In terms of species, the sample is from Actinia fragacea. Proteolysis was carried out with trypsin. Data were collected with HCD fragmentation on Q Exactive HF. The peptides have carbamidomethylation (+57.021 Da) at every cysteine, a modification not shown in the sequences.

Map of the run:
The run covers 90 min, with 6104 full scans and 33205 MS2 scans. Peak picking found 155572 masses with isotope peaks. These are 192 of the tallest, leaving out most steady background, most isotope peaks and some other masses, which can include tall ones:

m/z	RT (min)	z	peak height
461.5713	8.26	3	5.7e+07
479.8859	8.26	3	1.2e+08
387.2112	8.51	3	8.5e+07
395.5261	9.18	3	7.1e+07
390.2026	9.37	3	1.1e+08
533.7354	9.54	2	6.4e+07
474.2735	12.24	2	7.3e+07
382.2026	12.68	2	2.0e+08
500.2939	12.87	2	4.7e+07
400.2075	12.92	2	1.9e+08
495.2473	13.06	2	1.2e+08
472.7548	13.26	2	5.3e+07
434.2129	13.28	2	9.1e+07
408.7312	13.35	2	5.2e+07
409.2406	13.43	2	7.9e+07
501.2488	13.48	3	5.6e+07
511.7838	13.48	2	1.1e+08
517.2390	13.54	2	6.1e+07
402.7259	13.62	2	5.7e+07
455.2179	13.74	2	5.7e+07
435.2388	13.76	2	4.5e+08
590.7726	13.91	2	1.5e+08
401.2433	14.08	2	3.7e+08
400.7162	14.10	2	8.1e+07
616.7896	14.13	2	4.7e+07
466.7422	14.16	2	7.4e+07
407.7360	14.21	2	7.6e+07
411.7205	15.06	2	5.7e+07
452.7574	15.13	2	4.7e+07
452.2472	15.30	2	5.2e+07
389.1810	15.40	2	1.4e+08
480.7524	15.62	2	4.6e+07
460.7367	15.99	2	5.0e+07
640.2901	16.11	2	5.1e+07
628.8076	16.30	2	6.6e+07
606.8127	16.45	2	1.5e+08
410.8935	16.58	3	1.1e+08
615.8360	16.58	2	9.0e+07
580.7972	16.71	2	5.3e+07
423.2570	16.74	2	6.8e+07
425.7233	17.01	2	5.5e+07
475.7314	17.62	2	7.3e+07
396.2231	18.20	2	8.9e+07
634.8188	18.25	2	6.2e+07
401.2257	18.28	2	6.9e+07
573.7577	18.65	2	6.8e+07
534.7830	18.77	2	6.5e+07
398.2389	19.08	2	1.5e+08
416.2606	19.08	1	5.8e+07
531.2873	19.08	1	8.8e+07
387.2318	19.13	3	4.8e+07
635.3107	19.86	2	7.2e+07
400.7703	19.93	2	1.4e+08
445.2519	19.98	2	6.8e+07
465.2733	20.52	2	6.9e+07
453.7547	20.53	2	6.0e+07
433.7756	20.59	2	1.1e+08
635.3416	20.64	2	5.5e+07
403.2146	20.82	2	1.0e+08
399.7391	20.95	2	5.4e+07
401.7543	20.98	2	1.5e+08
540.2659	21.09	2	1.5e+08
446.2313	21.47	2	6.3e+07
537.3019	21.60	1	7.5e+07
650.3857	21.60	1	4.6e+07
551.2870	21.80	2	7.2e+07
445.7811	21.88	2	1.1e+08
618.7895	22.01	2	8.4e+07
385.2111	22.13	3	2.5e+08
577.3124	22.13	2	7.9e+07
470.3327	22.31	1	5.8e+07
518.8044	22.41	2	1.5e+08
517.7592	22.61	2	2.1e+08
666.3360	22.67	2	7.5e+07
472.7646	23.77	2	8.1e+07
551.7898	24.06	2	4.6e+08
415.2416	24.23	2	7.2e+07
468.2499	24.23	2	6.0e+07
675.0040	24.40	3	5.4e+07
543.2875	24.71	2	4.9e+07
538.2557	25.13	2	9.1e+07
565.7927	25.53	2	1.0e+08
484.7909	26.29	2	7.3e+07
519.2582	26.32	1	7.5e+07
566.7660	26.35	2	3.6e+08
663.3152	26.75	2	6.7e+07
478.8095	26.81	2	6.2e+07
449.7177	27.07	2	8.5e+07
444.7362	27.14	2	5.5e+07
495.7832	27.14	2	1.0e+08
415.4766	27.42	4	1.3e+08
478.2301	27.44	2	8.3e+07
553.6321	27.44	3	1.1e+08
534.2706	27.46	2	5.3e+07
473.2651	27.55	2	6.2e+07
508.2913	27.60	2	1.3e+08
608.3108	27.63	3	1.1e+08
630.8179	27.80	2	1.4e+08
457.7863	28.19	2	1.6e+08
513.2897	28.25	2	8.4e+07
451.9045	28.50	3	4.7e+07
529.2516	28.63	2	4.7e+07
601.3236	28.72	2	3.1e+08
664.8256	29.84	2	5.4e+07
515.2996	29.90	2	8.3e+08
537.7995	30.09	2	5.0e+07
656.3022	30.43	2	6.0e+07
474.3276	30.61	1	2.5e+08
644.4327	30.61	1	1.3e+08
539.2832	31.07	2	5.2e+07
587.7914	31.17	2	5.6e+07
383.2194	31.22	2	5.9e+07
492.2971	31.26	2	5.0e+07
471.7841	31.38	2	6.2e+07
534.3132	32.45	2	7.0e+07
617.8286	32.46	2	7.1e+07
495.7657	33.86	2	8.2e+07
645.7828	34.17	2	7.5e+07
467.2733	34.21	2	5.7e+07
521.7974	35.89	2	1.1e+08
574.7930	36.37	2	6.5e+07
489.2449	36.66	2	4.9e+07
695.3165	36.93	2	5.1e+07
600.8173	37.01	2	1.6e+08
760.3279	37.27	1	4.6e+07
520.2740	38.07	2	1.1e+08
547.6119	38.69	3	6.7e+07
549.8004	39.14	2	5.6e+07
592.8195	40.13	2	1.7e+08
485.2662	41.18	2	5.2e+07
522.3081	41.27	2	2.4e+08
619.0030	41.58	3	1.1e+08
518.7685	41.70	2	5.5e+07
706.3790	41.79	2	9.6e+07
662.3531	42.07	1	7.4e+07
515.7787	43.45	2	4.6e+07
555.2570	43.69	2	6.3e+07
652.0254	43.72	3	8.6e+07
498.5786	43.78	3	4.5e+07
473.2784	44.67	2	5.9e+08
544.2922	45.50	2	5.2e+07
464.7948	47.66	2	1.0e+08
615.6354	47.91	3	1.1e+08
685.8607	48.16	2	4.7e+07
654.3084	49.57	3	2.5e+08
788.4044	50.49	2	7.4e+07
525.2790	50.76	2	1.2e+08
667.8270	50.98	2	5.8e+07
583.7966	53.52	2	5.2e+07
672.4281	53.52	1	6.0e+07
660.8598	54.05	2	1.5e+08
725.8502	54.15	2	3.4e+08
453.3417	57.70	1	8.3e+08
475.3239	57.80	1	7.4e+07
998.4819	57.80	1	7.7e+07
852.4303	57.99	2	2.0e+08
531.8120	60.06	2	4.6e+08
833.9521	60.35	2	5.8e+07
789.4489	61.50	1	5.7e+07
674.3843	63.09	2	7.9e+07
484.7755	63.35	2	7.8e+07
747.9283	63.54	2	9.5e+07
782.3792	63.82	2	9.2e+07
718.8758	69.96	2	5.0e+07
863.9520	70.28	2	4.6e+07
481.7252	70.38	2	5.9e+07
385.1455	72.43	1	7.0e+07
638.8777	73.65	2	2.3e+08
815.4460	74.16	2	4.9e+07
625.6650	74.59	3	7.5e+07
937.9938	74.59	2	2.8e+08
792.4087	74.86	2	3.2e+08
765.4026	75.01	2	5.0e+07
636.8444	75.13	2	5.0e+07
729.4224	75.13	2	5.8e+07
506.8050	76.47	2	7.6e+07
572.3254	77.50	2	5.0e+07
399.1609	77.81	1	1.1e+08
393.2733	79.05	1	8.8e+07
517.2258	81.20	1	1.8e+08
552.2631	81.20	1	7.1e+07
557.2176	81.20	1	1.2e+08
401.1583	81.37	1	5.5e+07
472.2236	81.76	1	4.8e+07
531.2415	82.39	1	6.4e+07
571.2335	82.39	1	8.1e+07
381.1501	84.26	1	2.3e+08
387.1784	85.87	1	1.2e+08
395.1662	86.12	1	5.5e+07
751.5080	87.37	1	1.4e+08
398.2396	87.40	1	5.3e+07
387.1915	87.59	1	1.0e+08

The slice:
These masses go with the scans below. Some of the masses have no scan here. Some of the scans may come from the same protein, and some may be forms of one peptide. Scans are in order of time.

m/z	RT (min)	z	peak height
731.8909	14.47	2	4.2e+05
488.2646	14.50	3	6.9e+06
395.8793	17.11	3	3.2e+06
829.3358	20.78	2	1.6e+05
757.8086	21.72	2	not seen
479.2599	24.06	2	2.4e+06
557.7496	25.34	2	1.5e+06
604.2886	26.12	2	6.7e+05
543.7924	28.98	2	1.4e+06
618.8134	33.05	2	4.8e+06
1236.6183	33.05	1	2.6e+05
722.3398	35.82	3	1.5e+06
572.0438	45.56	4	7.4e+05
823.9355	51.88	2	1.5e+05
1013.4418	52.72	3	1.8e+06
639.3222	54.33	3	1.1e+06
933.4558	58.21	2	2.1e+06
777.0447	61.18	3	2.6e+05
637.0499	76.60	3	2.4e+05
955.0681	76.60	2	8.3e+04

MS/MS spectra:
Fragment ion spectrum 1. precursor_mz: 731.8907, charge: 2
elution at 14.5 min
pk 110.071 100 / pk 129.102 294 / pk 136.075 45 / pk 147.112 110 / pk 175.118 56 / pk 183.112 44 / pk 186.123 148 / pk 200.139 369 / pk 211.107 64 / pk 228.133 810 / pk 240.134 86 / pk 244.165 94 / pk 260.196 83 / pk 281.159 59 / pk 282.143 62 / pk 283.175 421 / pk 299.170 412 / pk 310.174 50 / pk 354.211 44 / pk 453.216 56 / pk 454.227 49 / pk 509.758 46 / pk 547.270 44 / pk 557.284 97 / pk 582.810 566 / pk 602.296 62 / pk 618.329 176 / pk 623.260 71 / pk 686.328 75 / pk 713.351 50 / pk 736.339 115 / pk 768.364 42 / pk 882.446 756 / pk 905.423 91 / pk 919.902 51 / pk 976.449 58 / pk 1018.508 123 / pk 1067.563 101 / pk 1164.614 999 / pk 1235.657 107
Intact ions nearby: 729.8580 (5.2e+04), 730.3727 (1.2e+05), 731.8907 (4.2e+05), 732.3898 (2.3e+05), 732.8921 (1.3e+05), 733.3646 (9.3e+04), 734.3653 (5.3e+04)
Fragment assignments: {"y1": 147.112, "y2": 260.196, "y4": 557.284, "y5": 686.328, "y7": 882.446, "y9": 1067.563, "y10": 1164.614, "y10 2+": 582.810, "y11": 1235.657, "y11 2+": 618.329, "b2": 228.133, "b3": 299.170, "b11 2+": 602.296, "y1-H2O": 129.102, "y6-NH3": 768.364, "b2-NH3": 211.107, "b3-H2O": 281.159, "b3-NH3": 282.143, "a2": 200.139, "internal GK": 186.123, "internal PGK": 283.175, "internal APGK": 354.211, "internal PVECH": 623.260, "internal PVECHI": 736.339, "immonium H": 110.071}
Ranked matches:
- NLAPGKPVECHIK (0.99)

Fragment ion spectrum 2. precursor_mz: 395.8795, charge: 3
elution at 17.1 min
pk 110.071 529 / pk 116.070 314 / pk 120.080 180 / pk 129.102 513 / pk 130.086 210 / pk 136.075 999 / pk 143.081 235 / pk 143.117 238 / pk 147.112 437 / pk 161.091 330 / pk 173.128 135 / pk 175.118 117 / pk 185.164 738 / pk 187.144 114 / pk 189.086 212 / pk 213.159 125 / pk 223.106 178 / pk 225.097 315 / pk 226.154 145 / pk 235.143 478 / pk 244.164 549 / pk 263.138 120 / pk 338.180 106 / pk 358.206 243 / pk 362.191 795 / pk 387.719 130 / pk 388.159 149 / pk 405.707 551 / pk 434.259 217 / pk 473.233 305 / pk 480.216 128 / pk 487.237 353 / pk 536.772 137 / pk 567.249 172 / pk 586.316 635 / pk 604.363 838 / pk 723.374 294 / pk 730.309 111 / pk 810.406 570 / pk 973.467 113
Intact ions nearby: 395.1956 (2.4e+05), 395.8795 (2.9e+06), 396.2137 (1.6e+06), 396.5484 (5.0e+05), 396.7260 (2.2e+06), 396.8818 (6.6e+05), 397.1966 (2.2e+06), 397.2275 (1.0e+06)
Fragment assignments: {"y1": 147.112, "y2": 244.164, "y3": 358.206, "y4": 473.233, "y5": 586.316, "y6": 723.374, "y6 2+": 362.191, "y7": 810.406, "y7 2+": 405.707, "y8": 973.467, "y8 2+": 487.237, "y9 2+": 536.772, "b2": 213.159, "y1-H2O": 129.102, "y1-NH3": 130.086, "y2-H2O": 226.154, "a2": 185.164, "internal SH": 225.097, "internal VY-CO": 235.143, "internal VY": 263.138, "internal SHL": 338.180, "internal YSH": 388.159, "internal HLDN": 480.216, "immonium H": 110.071, "immonium Y": 136.075}
Ranked matches:
- IVYSHLDNPK (0.99)

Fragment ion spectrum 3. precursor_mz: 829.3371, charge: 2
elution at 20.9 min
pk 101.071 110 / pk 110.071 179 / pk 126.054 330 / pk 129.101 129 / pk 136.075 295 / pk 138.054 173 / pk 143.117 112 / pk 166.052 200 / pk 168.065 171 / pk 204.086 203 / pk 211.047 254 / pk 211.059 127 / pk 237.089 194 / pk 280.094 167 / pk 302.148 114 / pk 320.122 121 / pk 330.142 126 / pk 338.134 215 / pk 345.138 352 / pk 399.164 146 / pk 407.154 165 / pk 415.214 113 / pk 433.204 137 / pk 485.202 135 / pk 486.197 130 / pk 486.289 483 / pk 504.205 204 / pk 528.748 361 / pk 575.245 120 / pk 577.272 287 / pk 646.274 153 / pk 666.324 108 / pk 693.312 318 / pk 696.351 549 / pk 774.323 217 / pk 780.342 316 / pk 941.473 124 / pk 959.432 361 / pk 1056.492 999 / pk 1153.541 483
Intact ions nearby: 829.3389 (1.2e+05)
Fragment assignments: no ion series assigned
Ranked matches: unidentified

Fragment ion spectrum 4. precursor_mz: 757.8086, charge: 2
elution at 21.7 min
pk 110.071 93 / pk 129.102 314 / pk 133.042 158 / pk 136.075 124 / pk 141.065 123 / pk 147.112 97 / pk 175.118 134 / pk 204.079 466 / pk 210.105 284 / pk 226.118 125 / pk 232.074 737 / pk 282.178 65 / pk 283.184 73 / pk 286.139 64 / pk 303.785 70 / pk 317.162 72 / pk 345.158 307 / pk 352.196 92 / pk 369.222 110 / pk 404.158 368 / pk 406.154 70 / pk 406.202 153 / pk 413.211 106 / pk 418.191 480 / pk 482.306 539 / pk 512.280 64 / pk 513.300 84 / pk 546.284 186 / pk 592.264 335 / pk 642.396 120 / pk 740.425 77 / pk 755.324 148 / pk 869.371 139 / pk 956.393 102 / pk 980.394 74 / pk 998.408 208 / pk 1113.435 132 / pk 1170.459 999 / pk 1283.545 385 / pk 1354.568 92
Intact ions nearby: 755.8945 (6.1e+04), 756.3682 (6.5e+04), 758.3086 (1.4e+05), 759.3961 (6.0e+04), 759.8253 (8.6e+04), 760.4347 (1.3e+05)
Fragment assignments: {"y1": 175.118, "y4": 406.202, "y6": 592.264, "y7": 755.324, "y8": 869.371, "y9": 998.408, "y10": 1113.435, "y11": 1170.459, "y12": 1283.545, "y13": 1354.568, "b2": 232.074, "b3": 345.158, "y9-H2O": 980.394, "a1": 133.042, "a2": 204.079, "a3": 317.162, "internal IGD": 286.139, "immonium Y": 136.075}
Ranked matches:
- CAIGDENYGEGSSR (0.99)

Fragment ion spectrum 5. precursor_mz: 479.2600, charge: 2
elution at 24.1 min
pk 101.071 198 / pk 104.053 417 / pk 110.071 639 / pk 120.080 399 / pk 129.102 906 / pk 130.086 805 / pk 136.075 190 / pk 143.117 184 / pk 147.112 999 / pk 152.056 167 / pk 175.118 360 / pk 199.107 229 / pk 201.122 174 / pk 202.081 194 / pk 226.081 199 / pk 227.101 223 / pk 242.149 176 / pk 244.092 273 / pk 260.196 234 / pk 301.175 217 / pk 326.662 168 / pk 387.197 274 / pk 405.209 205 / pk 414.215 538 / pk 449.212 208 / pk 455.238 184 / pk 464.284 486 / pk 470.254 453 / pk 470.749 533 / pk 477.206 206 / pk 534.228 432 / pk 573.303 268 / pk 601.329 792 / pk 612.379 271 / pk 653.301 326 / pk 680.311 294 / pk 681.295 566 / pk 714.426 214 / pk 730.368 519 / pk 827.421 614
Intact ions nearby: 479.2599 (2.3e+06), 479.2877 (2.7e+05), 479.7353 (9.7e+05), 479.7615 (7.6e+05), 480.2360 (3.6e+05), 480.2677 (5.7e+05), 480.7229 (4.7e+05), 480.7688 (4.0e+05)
Fragment assignments: {"y1": 147.112, "y2": 260.196, "y4": 464.284, "y5 2+": 301.175, "y6": 714.426, "b2": 244.092, "y1-H2O": 129.102, "y1-NH3": 130.086, "b2-H2O": 226.081, "b4-NH3": 477.206, "b5-NH3": 534.228, "b6-H2O": 680.311, "b6-NH3": 681.295, "a1": 101.071, "p-H2O 2+": 470.254, "p-NH3 2+": 470.749, "internal LHGF": 455.238, "immonium H": 110.071, "immonium F": 120.080}
Ranked matches:
- QDLHGFIK (0.99)

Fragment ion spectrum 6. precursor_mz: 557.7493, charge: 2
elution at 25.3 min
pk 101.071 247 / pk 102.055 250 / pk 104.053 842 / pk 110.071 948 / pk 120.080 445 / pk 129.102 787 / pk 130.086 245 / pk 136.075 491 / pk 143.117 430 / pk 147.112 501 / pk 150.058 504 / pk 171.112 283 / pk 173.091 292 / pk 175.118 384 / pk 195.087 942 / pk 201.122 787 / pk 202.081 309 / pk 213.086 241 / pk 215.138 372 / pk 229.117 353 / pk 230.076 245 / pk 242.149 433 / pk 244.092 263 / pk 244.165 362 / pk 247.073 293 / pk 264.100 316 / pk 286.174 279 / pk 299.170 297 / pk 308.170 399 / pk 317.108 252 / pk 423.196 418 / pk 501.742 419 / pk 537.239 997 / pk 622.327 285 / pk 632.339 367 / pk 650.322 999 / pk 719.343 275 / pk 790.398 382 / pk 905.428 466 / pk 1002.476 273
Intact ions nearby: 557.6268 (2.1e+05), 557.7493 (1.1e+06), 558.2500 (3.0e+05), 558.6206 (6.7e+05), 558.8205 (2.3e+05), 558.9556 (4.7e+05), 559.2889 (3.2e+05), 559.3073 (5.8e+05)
Fragment assignments: {"y1": 150.058, "y2": 264.100, "b2": 195.087, "b3": 308.170, "b4": 423.196, "b5": 537.239, "b6": 650.322, "y2-NH3": 247.073, "b7-H2O": 719.343, "a6": 622.327, "immonium M": 104.053, "immonium H": 110.071}
Ranked matches:
- GHLDNISNNM (0.99)

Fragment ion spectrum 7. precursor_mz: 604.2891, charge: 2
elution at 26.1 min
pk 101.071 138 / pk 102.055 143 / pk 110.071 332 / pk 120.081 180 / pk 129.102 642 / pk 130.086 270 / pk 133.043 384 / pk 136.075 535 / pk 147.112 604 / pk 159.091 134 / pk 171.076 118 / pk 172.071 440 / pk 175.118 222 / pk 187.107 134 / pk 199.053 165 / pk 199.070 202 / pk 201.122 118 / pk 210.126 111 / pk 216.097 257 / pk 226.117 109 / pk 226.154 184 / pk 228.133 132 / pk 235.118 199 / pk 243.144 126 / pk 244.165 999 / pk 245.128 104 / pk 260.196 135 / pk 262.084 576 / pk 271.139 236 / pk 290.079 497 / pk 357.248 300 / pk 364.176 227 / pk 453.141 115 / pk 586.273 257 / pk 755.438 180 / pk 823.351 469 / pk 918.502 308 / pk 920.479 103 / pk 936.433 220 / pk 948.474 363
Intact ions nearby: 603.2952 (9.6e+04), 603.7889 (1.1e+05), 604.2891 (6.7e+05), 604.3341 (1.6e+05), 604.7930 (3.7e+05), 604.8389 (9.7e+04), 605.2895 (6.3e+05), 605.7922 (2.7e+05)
Fragment assignments: {"y1": 147.112, "y2": 244.165, "y3": 357.248, "y7": 755.438, "y8": 918.502, "b2": 290.079, "b3": 453.141, "y1-H2O": 129.102, "y1-NH3": 130.086, "y2-H2O": 226.154, "a1": 133.043, "a2": 262.084, "immonium Q": 101.071, "immonium E": 102.055, "immonium Y": 136.075}
Ranked matches:
- CEYNQGVLPK (0.99)

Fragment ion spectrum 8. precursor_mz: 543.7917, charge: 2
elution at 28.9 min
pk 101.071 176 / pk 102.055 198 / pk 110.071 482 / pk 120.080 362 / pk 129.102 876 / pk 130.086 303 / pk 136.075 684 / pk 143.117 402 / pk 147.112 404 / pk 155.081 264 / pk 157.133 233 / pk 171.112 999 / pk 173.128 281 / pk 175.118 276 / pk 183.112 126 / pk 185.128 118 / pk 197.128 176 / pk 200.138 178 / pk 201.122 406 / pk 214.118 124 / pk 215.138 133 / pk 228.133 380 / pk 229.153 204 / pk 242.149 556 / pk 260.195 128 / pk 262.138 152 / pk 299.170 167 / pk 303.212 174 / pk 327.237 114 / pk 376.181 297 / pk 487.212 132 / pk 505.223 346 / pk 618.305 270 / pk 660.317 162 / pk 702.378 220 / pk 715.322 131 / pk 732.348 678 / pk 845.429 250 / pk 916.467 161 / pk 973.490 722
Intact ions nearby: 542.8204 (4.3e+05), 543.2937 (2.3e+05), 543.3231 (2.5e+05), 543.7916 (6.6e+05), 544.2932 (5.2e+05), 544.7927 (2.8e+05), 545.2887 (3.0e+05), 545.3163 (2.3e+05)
Fragment assignments: {"y1": 147.112, "y2": 262.138, "y3": 376.181, "y4": 505.223, "y5": 618.305, "y6": 732.348, "y7": 845.429, "y8": 916.467, "y9": 973.490, "b2": 171.112, "b3": 242.149, "y1-H2O": 129.102, "y1-NH3": 130.086, "y4-H2O": 487.212, "y6-NH3": 715.322, "a2": 143.117, "internal AI-CO": 157.133, "internal AI": 185.128, "internal IN-CO": 200.138, "internal IN": 228.133, "internal AIN": 299.170, "immonium E": 102.055}
Ranked matches:
- IGAINIENDK (0.99)

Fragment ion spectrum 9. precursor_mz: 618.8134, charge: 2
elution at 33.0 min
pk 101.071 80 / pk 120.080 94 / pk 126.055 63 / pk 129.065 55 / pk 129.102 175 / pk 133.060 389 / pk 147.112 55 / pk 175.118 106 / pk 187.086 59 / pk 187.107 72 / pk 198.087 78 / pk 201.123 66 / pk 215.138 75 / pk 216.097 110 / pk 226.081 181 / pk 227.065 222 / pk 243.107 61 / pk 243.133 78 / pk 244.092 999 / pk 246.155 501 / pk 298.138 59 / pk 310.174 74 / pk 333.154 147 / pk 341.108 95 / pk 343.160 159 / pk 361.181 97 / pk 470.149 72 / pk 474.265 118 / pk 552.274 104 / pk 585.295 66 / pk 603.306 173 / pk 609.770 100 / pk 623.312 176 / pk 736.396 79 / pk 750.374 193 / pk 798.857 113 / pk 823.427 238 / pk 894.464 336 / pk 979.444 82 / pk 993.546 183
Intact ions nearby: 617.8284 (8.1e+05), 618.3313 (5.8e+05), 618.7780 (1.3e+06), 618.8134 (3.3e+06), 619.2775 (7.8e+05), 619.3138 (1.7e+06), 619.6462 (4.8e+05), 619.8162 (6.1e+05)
Fragment assignments: {"y1": 147.112, "y2": 310.174, "y4": 552.274, "y5": 623.312, "y6": 736.396, "y7": 823.427, "y8": 894.464, "b2": 244.092, "b3": 343.160, "y1-H2O": 129.102, "b2-H2O": 226.081, "b2-NH3": 227.065, "a2": 216.097, "internal SL": 201.123, "internal NQ": 243.107, "immonium Q": 101.071}
Ranked matches:
- DQVASLANQYK (0.99)

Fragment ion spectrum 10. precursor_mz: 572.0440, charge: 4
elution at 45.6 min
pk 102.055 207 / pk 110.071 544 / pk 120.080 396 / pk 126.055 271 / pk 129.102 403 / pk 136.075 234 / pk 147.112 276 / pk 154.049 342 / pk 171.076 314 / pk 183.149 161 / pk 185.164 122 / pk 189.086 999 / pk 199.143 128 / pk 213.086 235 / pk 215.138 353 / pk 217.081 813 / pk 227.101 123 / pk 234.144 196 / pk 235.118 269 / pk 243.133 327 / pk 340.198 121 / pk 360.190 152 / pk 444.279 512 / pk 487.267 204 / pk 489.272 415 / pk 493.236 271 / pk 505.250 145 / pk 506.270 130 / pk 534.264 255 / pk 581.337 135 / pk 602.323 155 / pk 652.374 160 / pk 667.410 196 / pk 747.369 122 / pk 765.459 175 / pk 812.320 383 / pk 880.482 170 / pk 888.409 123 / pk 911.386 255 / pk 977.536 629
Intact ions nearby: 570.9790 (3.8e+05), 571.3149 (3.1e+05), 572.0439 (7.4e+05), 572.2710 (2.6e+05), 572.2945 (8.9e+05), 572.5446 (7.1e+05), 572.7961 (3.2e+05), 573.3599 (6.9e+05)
Fragment assignments: {"y1": 147.112, "y2": 234.144, "y4": 444.279, "y5": 581.337, "y6": 652.374, "y7": 765.459, "y8": 880.482, "y9": 977.536, "y9 2+": 489.272, "b2": 217.081, "y1-H2O": 129.102, "b8-H2O": 888.409, "a2": 189.086, "internal PD": 213.086, "internal EL-CO": 215.138, "internal EP": 227.101, "internal PH": 235.118, "internal EL": 243.133, "internal PHVNG": 505.250, "internal PDLAH": 534.264, "immonium E": 102.055, "immonium H": 110.071, "immonium F": 120.080}
Ranked matches:
- SELEPHVNGPFTPDLAHPISK (0.90)

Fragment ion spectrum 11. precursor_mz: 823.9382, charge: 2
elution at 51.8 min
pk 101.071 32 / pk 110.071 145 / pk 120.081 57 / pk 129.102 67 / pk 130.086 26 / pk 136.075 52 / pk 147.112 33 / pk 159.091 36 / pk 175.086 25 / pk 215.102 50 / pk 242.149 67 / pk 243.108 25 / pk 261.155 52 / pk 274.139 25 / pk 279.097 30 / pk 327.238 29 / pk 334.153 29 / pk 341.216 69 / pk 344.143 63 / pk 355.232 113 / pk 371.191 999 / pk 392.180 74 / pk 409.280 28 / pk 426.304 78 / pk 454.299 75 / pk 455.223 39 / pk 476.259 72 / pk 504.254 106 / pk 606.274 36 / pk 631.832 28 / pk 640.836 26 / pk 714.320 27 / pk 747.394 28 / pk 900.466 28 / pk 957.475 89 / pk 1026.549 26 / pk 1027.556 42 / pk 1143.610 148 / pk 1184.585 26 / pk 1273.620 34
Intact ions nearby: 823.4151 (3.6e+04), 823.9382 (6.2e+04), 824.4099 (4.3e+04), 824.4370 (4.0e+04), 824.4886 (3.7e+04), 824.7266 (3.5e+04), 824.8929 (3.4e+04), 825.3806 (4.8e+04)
Fragment assignments: {"y1": 147.112, "y2": 261.155, "y8": 747.394, "y11": 1143.610, "y12 2+": 640.836, "b5": 504.254, "b8": 900.466, "b13": 1273.620, "y1-H2O": 129.102, "y1-NH3": 130.086, "y12-H2O 2+": 631.832, "b12-H2O": 1184.585, "a5": 476.259, "immonium H": 110.071, "immonium W": 159.091}
Ranked matches:
- Q(-17.03)ALAHPWISGGTALNK (0.35)

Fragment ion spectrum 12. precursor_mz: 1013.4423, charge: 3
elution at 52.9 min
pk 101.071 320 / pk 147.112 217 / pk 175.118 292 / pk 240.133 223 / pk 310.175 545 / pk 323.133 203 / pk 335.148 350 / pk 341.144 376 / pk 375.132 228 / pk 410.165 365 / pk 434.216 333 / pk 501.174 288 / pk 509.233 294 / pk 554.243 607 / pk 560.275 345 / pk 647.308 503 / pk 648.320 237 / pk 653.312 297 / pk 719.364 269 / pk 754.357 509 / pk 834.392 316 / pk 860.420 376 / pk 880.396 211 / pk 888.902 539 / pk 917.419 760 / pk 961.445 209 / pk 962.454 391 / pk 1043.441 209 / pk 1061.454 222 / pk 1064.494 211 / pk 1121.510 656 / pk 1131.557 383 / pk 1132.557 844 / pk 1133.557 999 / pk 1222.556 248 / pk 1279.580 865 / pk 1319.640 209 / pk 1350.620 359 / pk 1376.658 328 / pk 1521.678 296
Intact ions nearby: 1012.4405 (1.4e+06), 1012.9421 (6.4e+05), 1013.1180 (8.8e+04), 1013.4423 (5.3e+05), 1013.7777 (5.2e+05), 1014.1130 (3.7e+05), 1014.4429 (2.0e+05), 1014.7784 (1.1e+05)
Fragment assignments: {"y1": 175.118, "y5": 560.275, "y6": 647.308, "y8": 860.420, "y26-H2O 2+": 1350.620, "immonium Q": 101.071}
Ranked matches:
- GFDPGEDTYQGPPEDGSSLQ(+0.98)VNVSPSSNR via the M+1 peak (0.25)
- GFDPGEDTYQ(+0.98)GPPEDGSSLQVNVSPSSNR via the M+1 peak (0.25)
- GFDPGEDTYQGPPEDGSSLQVNVSPSSNR via the M+2 peak (0.10)

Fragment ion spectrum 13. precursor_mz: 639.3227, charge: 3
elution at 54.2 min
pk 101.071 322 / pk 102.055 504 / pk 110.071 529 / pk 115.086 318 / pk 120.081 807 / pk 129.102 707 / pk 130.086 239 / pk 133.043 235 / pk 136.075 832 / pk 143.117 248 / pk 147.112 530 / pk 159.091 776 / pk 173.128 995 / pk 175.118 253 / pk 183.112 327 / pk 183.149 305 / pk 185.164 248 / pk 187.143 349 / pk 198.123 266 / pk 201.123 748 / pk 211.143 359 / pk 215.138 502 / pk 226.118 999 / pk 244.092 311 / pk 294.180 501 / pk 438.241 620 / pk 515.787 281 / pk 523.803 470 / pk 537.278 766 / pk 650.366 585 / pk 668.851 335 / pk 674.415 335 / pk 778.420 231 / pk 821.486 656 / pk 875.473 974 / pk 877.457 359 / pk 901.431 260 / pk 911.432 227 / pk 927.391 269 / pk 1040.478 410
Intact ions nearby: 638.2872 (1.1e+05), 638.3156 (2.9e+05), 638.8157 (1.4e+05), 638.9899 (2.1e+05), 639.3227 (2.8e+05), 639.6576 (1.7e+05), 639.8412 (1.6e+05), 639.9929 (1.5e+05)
Fragment assignments: {"y1": 147.112, "y2": 294.180, "y4": 537.278, "y5": 650.366, "y6": 778.420, "y7": 875.473, "y7 2+": 438.241, "y15 2+": 901.431, "b2": 201.123, "b8": 911.432, "b9": 1040.478, "y1-H2O": 129.102, "y1-NH3": 130.086, "b2-H2O": 183.112, "a2": 173.128, "internal PQ-CO": 198.123, "internal PQ": 226.118, "internal NE": 244.092, "immonium Q": 101.071, "immonium E": 102.055, "immonium H": 110.071, "immonium F": 120.081, "immonium W": 159.091}
Ranked matches:
- ISLNHTMNEPQIGWFK via the M+1 peak (0.99)

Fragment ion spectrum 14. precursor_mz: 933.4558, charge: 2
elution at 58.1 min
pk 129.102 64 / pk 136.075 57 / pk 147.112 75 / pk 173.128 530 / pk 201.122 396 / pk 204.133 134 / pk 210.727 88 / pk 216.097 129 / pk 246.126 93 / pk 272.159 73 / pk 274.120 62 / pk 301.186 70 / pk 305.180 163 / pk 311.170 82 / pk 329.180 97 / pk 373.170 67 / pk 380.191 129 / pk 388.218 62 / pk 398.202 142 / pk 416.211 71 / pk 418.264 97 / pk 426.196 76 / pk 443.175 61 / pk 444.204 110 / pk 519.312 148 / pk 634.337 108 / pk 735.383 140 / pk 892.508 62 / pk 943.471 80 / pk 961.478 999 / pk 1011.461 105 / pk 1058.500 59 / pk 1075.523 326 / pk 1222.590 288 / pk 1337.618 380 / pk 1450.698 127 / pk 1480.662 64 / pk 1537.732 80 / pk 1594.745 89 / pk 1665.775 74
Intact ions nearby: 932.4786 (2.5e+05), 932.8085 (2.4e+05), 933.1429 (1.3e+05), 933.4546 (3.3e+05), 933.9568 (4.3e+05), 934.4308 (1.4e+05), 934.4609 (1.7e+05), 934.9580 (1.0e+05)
Fragment assignments: {"y1": 147.112, "y2": 204.133, "y3": 305.180, "y4": 418.264, "y5": 519.312, "y6": 634.337, "y7": 735.383, "y9": 961.478, "y10": 1075.523, "y11": 1222.590, "y12": 1337.618, "y13": 1450.698, "y14": 1537.732, "y15": 1594.745, "y16": 1665.775, "b2": 201.122, "b3": 272.159, "b4": 329.180, "b5": 416.211, "y1-H2O": 129.102, "y9-H2O": 943.471, "y10-NH3": 1058.500, "b4-H2O": 311.170, "b5-H2O": 398.202, "a2": 173.128, "a4": 301.186, "a5": 388.218, "internal AGS": 216.097, "internal GSLD": 373.170, "internal PETD": 443.175}
Ranked matches:
- SIAGSLDFNPETDTLTGK (0.99)

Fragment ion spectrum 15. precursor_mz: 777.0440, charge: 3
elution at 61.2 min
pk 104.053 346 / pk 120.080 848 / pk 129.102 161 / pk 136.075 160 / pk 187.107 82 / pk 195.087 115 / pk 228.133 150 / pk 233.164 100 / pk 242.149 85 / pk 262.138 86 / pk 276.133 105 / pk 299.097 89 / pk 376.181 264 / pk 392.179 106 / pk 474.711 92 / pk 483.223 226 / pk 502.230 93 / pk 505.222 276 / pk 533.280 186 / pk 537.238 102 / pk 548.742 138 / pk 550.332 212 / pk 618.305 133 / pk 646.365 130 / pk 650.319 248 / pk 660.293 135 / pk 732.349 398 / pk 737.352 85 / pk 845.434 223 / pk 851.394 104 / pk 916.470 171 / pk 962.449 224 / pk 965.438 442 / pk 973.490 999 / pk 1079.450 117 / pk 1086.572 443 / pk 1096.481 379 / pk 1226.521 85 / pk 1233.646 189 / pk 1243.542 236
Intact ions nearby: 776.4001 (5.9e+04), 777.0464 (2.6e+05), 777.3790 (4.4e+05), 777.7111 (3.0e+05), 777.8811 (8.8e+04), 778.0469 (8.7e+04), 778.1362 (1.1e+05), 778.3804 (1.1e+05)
Compared with scan 6, this peptide measures about 1214.63 Da heavier. Shared peaks include scan 6's b2, b5 and b6.
Fragment assignments: {"y2": 262.138, "y3": 376.181, "y4": 505.222, "y5": 618.305, "y6": 732.349, "y7": 845.434, "y8": 916.470, "y9": 973.490, "y10": 1086.572, "y11": 1233.646, "b2": 195.087, "b5": 537.238, "b6": 650.319, "b7": 737.352, "b8": 851.394, "b9": 965.438, "b9 2+": 483.223, "b10": 1096.481, "b10 2+": 548.742, "b11": 1243.542, "y1-H2O": 129.102, "b9-NH3 2+": 474.711, "b10-NH3": 1079.450, "b11-NH3": 1226.521, "internal NI": 228.133, "internal IGA": 242.149, "immonium M": 104.053, "immonium F": 120.080}
Ranked matches:
- GHLDNISNNMFIGAINIENDK (0.99)

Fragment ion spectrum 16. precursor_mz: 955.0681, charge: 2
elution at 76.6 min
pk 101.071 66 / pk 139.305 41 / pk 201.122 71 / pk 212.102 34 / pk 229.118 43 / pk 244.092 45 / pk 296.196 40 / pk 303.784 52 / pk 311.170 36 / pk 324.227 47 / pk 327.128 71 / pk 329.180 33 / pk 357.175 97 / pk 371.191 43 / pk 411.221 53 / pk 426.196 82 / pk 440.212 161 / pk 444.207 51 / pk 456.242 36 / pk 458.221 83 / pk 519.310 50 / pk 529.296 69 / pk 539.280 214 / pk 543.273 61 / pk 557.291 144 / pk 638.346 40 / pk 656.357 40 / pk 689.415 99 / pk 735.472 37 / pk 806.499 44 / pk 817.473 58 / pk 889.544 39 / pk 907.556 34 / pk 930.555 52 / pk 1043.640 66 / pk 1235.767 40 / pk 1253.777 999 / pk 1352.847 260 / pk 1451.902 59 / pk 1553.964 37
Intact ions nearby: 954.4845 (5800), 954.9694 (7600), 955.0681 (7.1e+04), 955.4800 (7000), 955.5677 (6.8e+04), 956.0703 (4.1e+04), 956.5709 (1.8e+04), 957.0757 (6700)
Fragment assignments: {"y5": 519.310, "y7": 689.415, "y8": 817.473, "y9": 930.555, "y10": 1043.640, "y12": 1253.777, "y13": 1352.847, "y14": 1451.902, "b2": 229.118, "b3": 357.175, "b4": 458.221, "b5": 557.291, "b6": 656.357, "y12-H2O": 1235.767, "b4-H2O": 440.212, "b5-H2O": 539.280, "b6-H2O": 638.346, "a2": 201.122, "a3": 329.180, "a5": 529.296, "internal DQ": 244.092, "internal VVP": 296.196, "internal PIL": 324.227, "internal DQTV": 444.207, "immonium Q": 101.071}
Ranked matches:
- LDQTVVPILLQGLATLSK (0.99)

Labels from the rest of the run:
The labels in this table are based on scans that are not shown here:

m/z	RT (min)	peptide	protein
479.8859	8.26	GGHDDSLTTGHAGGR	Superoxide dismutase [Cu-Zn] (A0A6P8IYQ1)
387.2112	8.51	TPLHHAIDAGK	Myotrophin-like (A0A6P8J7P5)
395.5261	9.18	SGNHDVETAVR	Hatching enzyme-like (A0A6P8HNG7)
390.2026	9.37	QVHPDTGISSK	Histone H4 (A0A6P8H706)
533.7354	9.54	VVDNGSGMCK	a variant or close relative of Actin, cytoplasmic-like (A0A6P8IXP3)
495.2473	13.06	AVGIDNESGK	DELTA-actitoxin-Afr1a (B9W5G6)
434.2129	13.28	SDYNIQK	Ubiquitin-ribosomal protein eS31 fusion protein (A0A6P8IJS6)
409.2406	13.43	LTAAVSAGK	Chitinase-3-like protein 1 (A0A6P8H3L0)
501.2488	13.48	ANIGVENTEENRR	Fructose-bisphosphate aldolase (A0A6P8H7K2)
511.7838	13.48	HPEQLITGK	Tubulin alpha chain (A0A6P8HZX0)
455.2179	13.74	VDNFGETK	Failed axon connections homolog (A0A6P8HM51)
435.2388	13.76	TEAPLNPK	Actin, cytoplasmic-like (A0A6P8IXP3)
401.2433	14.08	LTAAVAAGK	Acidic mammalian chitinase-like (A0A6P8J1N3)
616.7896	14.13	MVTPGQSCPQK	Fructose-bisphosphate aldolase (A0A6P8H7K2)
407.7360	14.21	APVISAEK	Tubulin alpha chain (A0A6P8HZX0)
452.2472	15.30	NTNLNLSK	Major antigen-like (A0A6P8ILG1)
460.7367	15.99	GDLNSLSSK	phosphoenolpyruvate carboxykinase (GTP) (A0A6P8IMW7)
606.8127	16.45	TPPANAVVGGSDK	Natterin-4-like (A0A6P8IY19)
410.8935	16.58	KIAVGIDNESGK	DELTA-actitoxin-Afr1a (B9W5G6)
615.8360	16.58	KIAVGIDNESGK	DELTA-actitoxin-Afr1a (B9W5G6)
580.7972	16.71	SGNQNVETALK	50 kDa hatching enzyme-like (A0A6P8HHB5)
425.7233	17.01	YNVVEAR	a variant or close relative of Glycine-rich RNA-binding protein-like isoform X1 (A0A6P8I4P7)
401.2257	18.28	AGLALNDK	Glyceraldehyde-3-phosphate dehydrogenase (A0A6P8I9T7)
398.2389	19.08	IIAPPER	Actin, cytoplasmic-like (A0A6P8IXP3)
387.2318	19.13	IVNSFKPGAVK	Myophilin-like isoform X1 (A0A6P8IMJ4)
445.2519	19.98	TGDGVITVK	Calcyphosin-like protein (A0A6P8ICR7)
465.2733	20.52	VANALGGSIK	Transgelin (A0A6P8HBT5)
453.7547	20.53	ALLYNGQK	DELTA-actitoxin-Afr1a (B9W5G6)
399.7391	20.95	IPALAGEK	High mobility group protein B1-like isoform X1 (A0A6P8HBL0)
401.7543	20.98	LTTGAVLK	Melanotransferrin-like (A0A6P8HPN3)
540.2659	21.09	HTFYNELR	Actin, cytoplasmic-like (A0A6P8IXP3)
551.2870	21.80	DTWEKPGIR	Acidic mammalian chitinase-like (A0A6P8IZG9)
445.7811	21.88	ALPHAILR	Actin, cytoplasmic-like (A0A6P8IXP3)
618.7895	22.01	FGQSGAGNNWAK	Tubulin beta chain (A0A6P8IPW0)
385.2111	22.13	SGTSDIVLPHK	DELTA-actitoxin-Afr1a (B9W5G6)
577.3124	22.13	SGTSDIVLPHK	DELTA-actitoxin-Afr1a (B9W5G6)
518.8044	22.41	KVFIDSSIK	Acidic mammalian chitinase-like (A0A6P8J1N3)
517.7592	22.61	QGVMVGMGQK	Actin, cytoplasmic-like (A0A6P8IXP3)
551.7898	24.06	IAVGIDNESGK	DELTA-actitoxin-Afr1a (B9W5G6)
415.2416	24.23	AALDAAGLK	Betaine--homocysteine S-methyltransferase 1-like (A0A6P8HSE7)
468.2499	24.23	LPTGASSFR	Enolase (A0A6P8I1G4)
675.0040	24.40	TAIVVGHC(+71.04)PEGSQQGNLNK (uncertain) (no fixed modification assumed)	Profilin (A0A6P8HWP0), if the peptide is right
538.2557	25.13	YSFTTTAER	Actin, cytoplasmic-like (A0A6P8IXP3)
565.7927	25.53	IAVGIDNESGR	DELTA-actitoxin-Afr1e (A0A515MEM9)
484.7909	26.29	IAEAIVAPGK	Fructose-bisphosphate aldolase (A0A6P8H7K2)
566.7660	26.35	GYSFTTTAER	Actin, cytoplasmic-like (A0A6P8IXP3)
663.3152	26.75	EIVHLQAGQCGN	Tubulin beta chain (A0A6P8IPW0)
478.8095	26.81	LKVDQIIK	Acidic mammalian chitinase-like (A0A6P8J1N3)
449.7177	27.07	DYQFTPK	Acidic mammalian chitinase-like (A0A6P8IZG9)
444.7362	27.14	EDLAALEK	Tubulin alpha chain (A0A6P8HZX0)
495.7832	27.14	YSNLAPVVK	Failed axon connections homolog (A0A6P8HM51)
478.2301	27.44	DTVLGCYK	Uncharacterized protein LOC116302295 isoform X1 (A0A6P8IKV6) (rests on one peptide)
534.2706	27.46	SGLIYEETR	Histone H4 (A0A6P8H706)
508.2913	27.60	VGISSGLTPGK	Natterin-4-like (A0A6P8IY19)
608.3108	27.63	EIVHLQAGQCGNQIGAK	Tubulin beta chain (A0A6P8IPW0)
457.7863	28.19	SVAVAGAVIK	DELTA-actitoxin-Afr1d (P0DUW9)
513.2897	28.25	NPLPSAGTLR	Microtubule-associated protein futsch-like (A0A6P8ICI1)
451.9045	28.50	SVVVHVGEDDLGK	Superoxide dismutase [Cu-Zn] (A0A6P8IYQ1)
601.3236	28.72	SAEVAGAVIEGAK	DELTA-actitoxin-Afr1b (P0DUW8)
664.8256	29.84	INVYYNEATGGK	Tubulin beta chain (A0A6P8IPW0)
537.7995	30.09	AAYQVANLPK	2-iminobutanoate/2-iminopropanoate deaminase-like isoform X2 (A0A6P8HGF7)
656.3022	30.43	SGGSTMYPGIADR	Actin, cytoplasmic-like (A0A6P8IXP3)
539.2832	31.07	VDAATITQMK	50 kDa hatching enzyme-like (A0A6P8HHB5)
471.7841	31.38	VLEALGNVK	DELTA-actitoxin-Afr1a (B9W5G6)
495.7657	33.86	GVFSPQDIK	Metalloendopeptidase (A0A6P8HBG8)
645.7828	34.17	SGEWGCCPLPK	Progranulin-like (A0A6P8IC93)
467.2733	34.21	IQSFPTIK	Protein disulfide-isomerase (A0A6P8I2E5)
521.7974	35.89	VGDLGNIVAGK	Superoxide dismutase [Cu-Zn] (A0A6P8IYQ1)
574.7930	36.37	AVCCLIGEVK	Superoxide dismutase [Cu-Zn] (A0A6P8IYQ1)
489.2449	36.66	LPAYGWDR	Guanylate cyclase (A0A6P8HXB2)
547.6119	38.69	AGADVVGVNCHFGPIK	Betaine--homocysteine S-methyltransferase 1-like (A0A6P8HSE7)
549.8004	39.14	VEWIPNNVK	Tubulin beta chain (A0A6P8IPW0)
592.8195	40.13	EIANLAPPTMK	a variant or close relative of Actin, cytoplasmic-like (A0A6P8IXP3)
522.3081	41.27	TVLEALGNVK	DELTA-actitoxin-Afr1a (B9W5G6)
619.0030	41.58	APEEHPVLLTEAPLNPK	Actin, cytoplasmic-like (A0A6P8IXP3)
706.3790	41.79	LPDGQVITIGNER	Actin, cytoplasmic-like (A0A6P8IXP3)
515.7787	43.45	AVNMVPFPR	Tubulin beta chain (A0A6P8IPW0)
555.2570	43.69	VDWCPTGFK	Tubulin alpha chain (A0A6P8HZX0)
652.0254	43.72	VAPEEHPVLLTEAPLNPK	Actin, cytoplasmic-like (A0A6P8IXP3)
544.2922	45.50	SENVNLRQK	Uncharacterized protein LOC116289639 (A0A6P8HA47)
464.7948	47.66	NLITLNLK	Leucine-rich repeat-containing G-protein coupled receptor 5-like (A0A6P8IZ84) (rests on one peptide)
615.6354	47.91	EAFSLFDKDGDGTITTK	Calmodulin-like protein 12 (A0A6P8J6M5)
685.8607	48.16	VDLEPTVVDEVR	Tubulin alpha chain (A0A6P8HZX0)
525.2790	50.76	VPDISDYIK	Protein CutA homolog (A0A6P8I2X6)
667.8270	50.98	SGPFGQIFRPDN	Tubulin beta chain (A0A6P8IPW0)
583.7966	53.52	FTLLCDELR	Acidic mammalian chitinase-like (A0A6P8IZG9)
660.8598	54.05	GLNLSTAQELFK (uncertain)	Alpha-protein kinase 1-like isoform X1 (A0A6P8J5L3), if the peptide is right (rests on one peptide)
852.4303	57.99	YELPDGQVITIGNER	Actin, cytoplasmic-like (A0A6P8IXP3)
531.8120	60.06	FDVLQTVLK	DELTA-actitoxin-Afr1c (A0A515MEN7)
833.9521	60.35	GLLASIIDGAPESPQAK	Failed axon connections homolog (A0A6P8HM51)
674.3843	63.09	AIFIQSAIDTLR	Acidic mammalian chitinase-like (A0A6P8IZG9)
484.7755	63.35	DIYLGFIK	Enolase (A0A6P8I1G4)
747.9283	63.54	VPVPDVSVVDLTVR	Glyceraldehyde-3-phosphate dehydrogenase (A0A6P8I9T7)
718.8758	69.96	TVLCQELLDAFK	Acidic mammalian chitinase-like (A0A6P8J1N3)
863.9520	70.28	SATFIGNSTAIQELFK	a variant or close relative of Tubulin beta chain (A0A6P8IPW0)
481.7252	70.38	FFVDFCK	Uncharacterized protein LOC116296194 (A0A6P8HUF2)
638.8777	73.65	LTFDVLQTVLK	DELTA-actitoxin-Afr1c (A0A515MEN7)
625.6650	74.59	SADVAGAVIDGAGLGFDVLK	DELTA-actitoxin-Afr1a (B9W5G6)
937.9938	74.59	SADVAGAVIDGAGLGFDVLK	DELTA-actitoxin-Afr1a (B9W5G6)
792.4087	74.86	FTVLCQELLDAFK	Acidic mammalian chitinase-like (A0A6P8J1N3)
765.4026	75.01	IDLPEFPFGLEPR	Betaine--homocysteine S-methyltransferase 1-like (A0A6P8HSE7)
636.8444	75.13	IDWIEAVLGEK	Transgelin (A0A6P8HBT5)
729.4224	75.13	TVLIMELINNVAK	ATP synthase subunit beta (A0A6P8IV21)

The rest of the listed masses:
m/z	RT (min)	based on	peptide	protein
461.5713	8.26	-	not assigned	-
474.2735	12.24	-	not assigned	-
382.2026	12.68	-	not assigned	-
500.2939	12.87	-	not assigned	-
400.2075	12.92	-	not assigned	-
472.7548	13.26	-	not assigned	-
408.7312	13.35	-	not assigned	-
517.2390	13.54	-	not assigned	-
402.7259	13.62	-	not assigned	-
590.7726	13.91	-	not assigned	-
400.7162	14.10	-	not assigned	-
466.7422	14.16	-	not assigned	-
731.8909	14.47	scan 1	NLAPGKPVECHIK	Aconitate hydratase, mitochondrial (A0A6P8IWQ4)
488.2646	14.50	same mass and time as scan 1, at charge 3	NLAPGKPVECHIK	Aconitate hydratase, mitochondrial (A0A6P8IWQ4)
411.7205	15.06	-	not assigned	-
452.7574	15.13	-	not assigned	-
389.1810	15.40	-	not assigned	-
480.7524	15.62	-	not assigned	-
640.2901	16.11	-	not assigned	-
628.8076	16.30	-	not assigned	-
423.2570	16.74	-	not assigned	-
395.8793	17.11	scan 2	IVYSHLDNPK	Aconitate hydratase, mitochondrial (A0A6P8IWQ4)
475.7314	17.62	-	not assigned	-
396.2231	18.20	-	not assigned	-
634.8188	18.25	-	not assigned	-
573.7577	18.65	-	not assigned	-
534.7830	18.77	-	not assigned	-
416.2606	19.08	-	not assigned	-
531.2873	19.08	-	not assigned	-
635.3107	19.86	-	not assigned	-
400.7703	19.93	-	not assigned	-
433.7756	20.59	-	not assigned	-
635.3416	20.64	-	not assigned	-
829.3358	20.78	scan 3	not assigned	-
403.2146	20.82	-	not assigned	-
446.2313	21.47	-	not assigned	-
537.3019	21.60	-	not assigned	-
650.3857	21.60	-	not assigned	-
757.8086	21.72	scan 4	CAIGDENYGEGSSR	Aconitate hydratase, mitochondrial (A0A6P8IWQ4)
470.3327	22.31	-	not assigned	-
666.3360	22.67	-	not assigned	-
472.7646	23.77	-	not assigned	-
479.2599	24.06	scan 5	QDLHGFIK	Complement component 1 Q subcomponent-binding protein, mitochondrial-like (A0A6P8H4V5)
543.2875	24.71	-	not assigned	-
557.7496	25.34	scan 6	GHLDNISNNM	Aconitate hydratase, mitochondrial (A0A6P8IWQ4)
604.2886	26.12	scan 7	CEYNQGVLPK	Complement component 1 Q subcomponent-binding protein, mitochondrial-like (A0A6P8H4V5)
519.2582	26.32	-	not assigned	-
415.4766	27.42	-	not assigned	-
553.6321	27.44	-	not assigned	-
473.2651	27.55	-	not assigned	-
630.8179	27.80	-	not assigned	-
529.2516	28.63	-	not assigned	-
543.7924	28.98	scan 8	IGAINIENDK	Aconitate hydratase, mitochondrial (A0A6P8IWQ4)
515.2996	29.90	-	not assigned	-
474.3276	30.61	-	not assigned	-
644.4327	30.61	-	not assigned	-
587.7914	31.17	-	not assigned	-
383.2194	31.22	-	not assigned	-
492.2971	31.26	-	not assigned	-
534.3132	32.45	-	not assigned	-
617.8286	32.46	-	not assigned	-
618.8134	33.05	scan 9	DQVASLANQYK	Aconitate hydratase, mitochondrial (A0A6P8IWQ4)
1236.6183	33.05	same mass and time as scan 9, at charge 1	DQVASLANQYK	Aconitate hydratase, mitochondrial (A0A6P8IWQ4)
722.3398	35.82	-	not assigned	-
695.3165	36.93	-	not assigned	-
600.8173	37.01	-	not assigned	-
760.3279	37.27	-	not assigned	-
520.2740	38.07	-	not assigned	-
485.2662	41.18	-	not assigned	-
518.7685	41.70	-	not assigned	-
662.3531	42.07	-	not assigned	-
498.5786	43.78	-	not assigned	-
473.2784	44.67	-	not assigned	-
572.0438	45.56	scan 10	SELEPHVNGPFTPDLAHPISK	Aconitate hydratase, mitochondrial (A0A6P8IWQ4)
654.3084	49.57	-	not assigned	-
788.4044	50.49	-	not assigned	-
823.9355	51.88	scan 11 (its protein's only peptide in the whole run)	Q(-17.03)ALAHPWISGGTALNK (only a guess)	Calcium/calmodulin-dependent protein kinase type 1D-like (A0A6P8I3K7), if the peptide is right (rests on one peptide)
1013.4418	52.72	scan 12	GFDPGEDTYQGPPEDGSSLQ(+0.98)VNVSPSSNR via the M+1 peak (only a guess)	Aconitate hydratase, mitochondrial (A0A6P8IWQ4), if the peptide is right
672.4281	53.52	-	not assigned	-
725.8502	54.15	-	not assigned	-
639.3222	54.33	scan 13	ISLNHTMNEPQIGWFK via the M+1 peak	Aconitate hydratase, mitochondrial (A0A6P8IWQ4)
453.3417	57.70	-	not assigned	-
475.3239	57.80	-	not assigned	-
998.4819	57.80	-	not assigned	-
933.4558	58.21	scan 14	SIAGSLDFNPETDTLTGK	Aconitate hydratase, mitochondrial (A0A6P8IWQ4)
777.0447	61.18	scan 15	GHLDNISNNMFIGAINIENDK	Aconitate hydratase, mitochondrial (A0A6P8IWQ4)
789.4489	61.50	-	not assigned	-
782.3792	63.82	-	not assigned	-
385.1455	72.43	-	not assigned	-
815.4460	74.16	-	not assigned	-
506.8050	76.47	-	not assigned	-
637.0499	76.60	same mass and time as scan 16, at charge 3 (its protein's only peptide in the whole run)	LDQTVVPILLQGLATLSK	Protein dpy-30 homolog (A0A6P8II37) (rests on one peptide)
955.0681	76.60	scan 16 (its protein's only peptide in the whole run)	LDQTVVPILLQGLATLSK	Protein dpy-30 homolog (A0A6P8II37) (rests on one peptide)
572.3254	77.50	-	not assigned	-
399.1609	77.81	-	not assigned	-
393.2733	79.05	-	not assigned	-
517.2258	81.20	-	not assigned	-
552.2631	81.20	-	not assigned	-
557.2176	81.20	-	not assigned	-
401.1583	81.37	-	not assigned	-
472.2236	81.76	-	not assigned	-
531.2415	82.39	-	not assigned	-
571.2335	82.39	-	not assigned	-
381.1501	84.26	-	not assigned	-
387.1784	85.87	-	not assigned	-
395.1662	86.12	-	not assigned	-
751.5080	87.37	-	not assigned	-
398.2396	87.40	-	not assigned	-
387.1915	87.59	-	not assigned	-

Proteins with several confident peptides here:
- Scans 1, 2, 4, 6, 8, 9, 10, 13, 14 and 15: 10 peptides of Aconitate hydratase, mitochondrial (LOC116305965, A0A6P8IWQ4, Actinia tenebrosa). These scans cover residues 69-78, 313-323, 343-363, 500-517, 608-628, 658-671, 731-743 and 752-767 of its 778 residues. Scan 12 may belong here too.
- Scans 5 and 7: 2 peptides of Complement component 1 Q subcomponent-binding protein, mitochondrial-like (LOC116287896, A0A6P8H4V5, Actinia tenebrosa). These scans cover residues 175-184 and 265-272 of its 274 residues.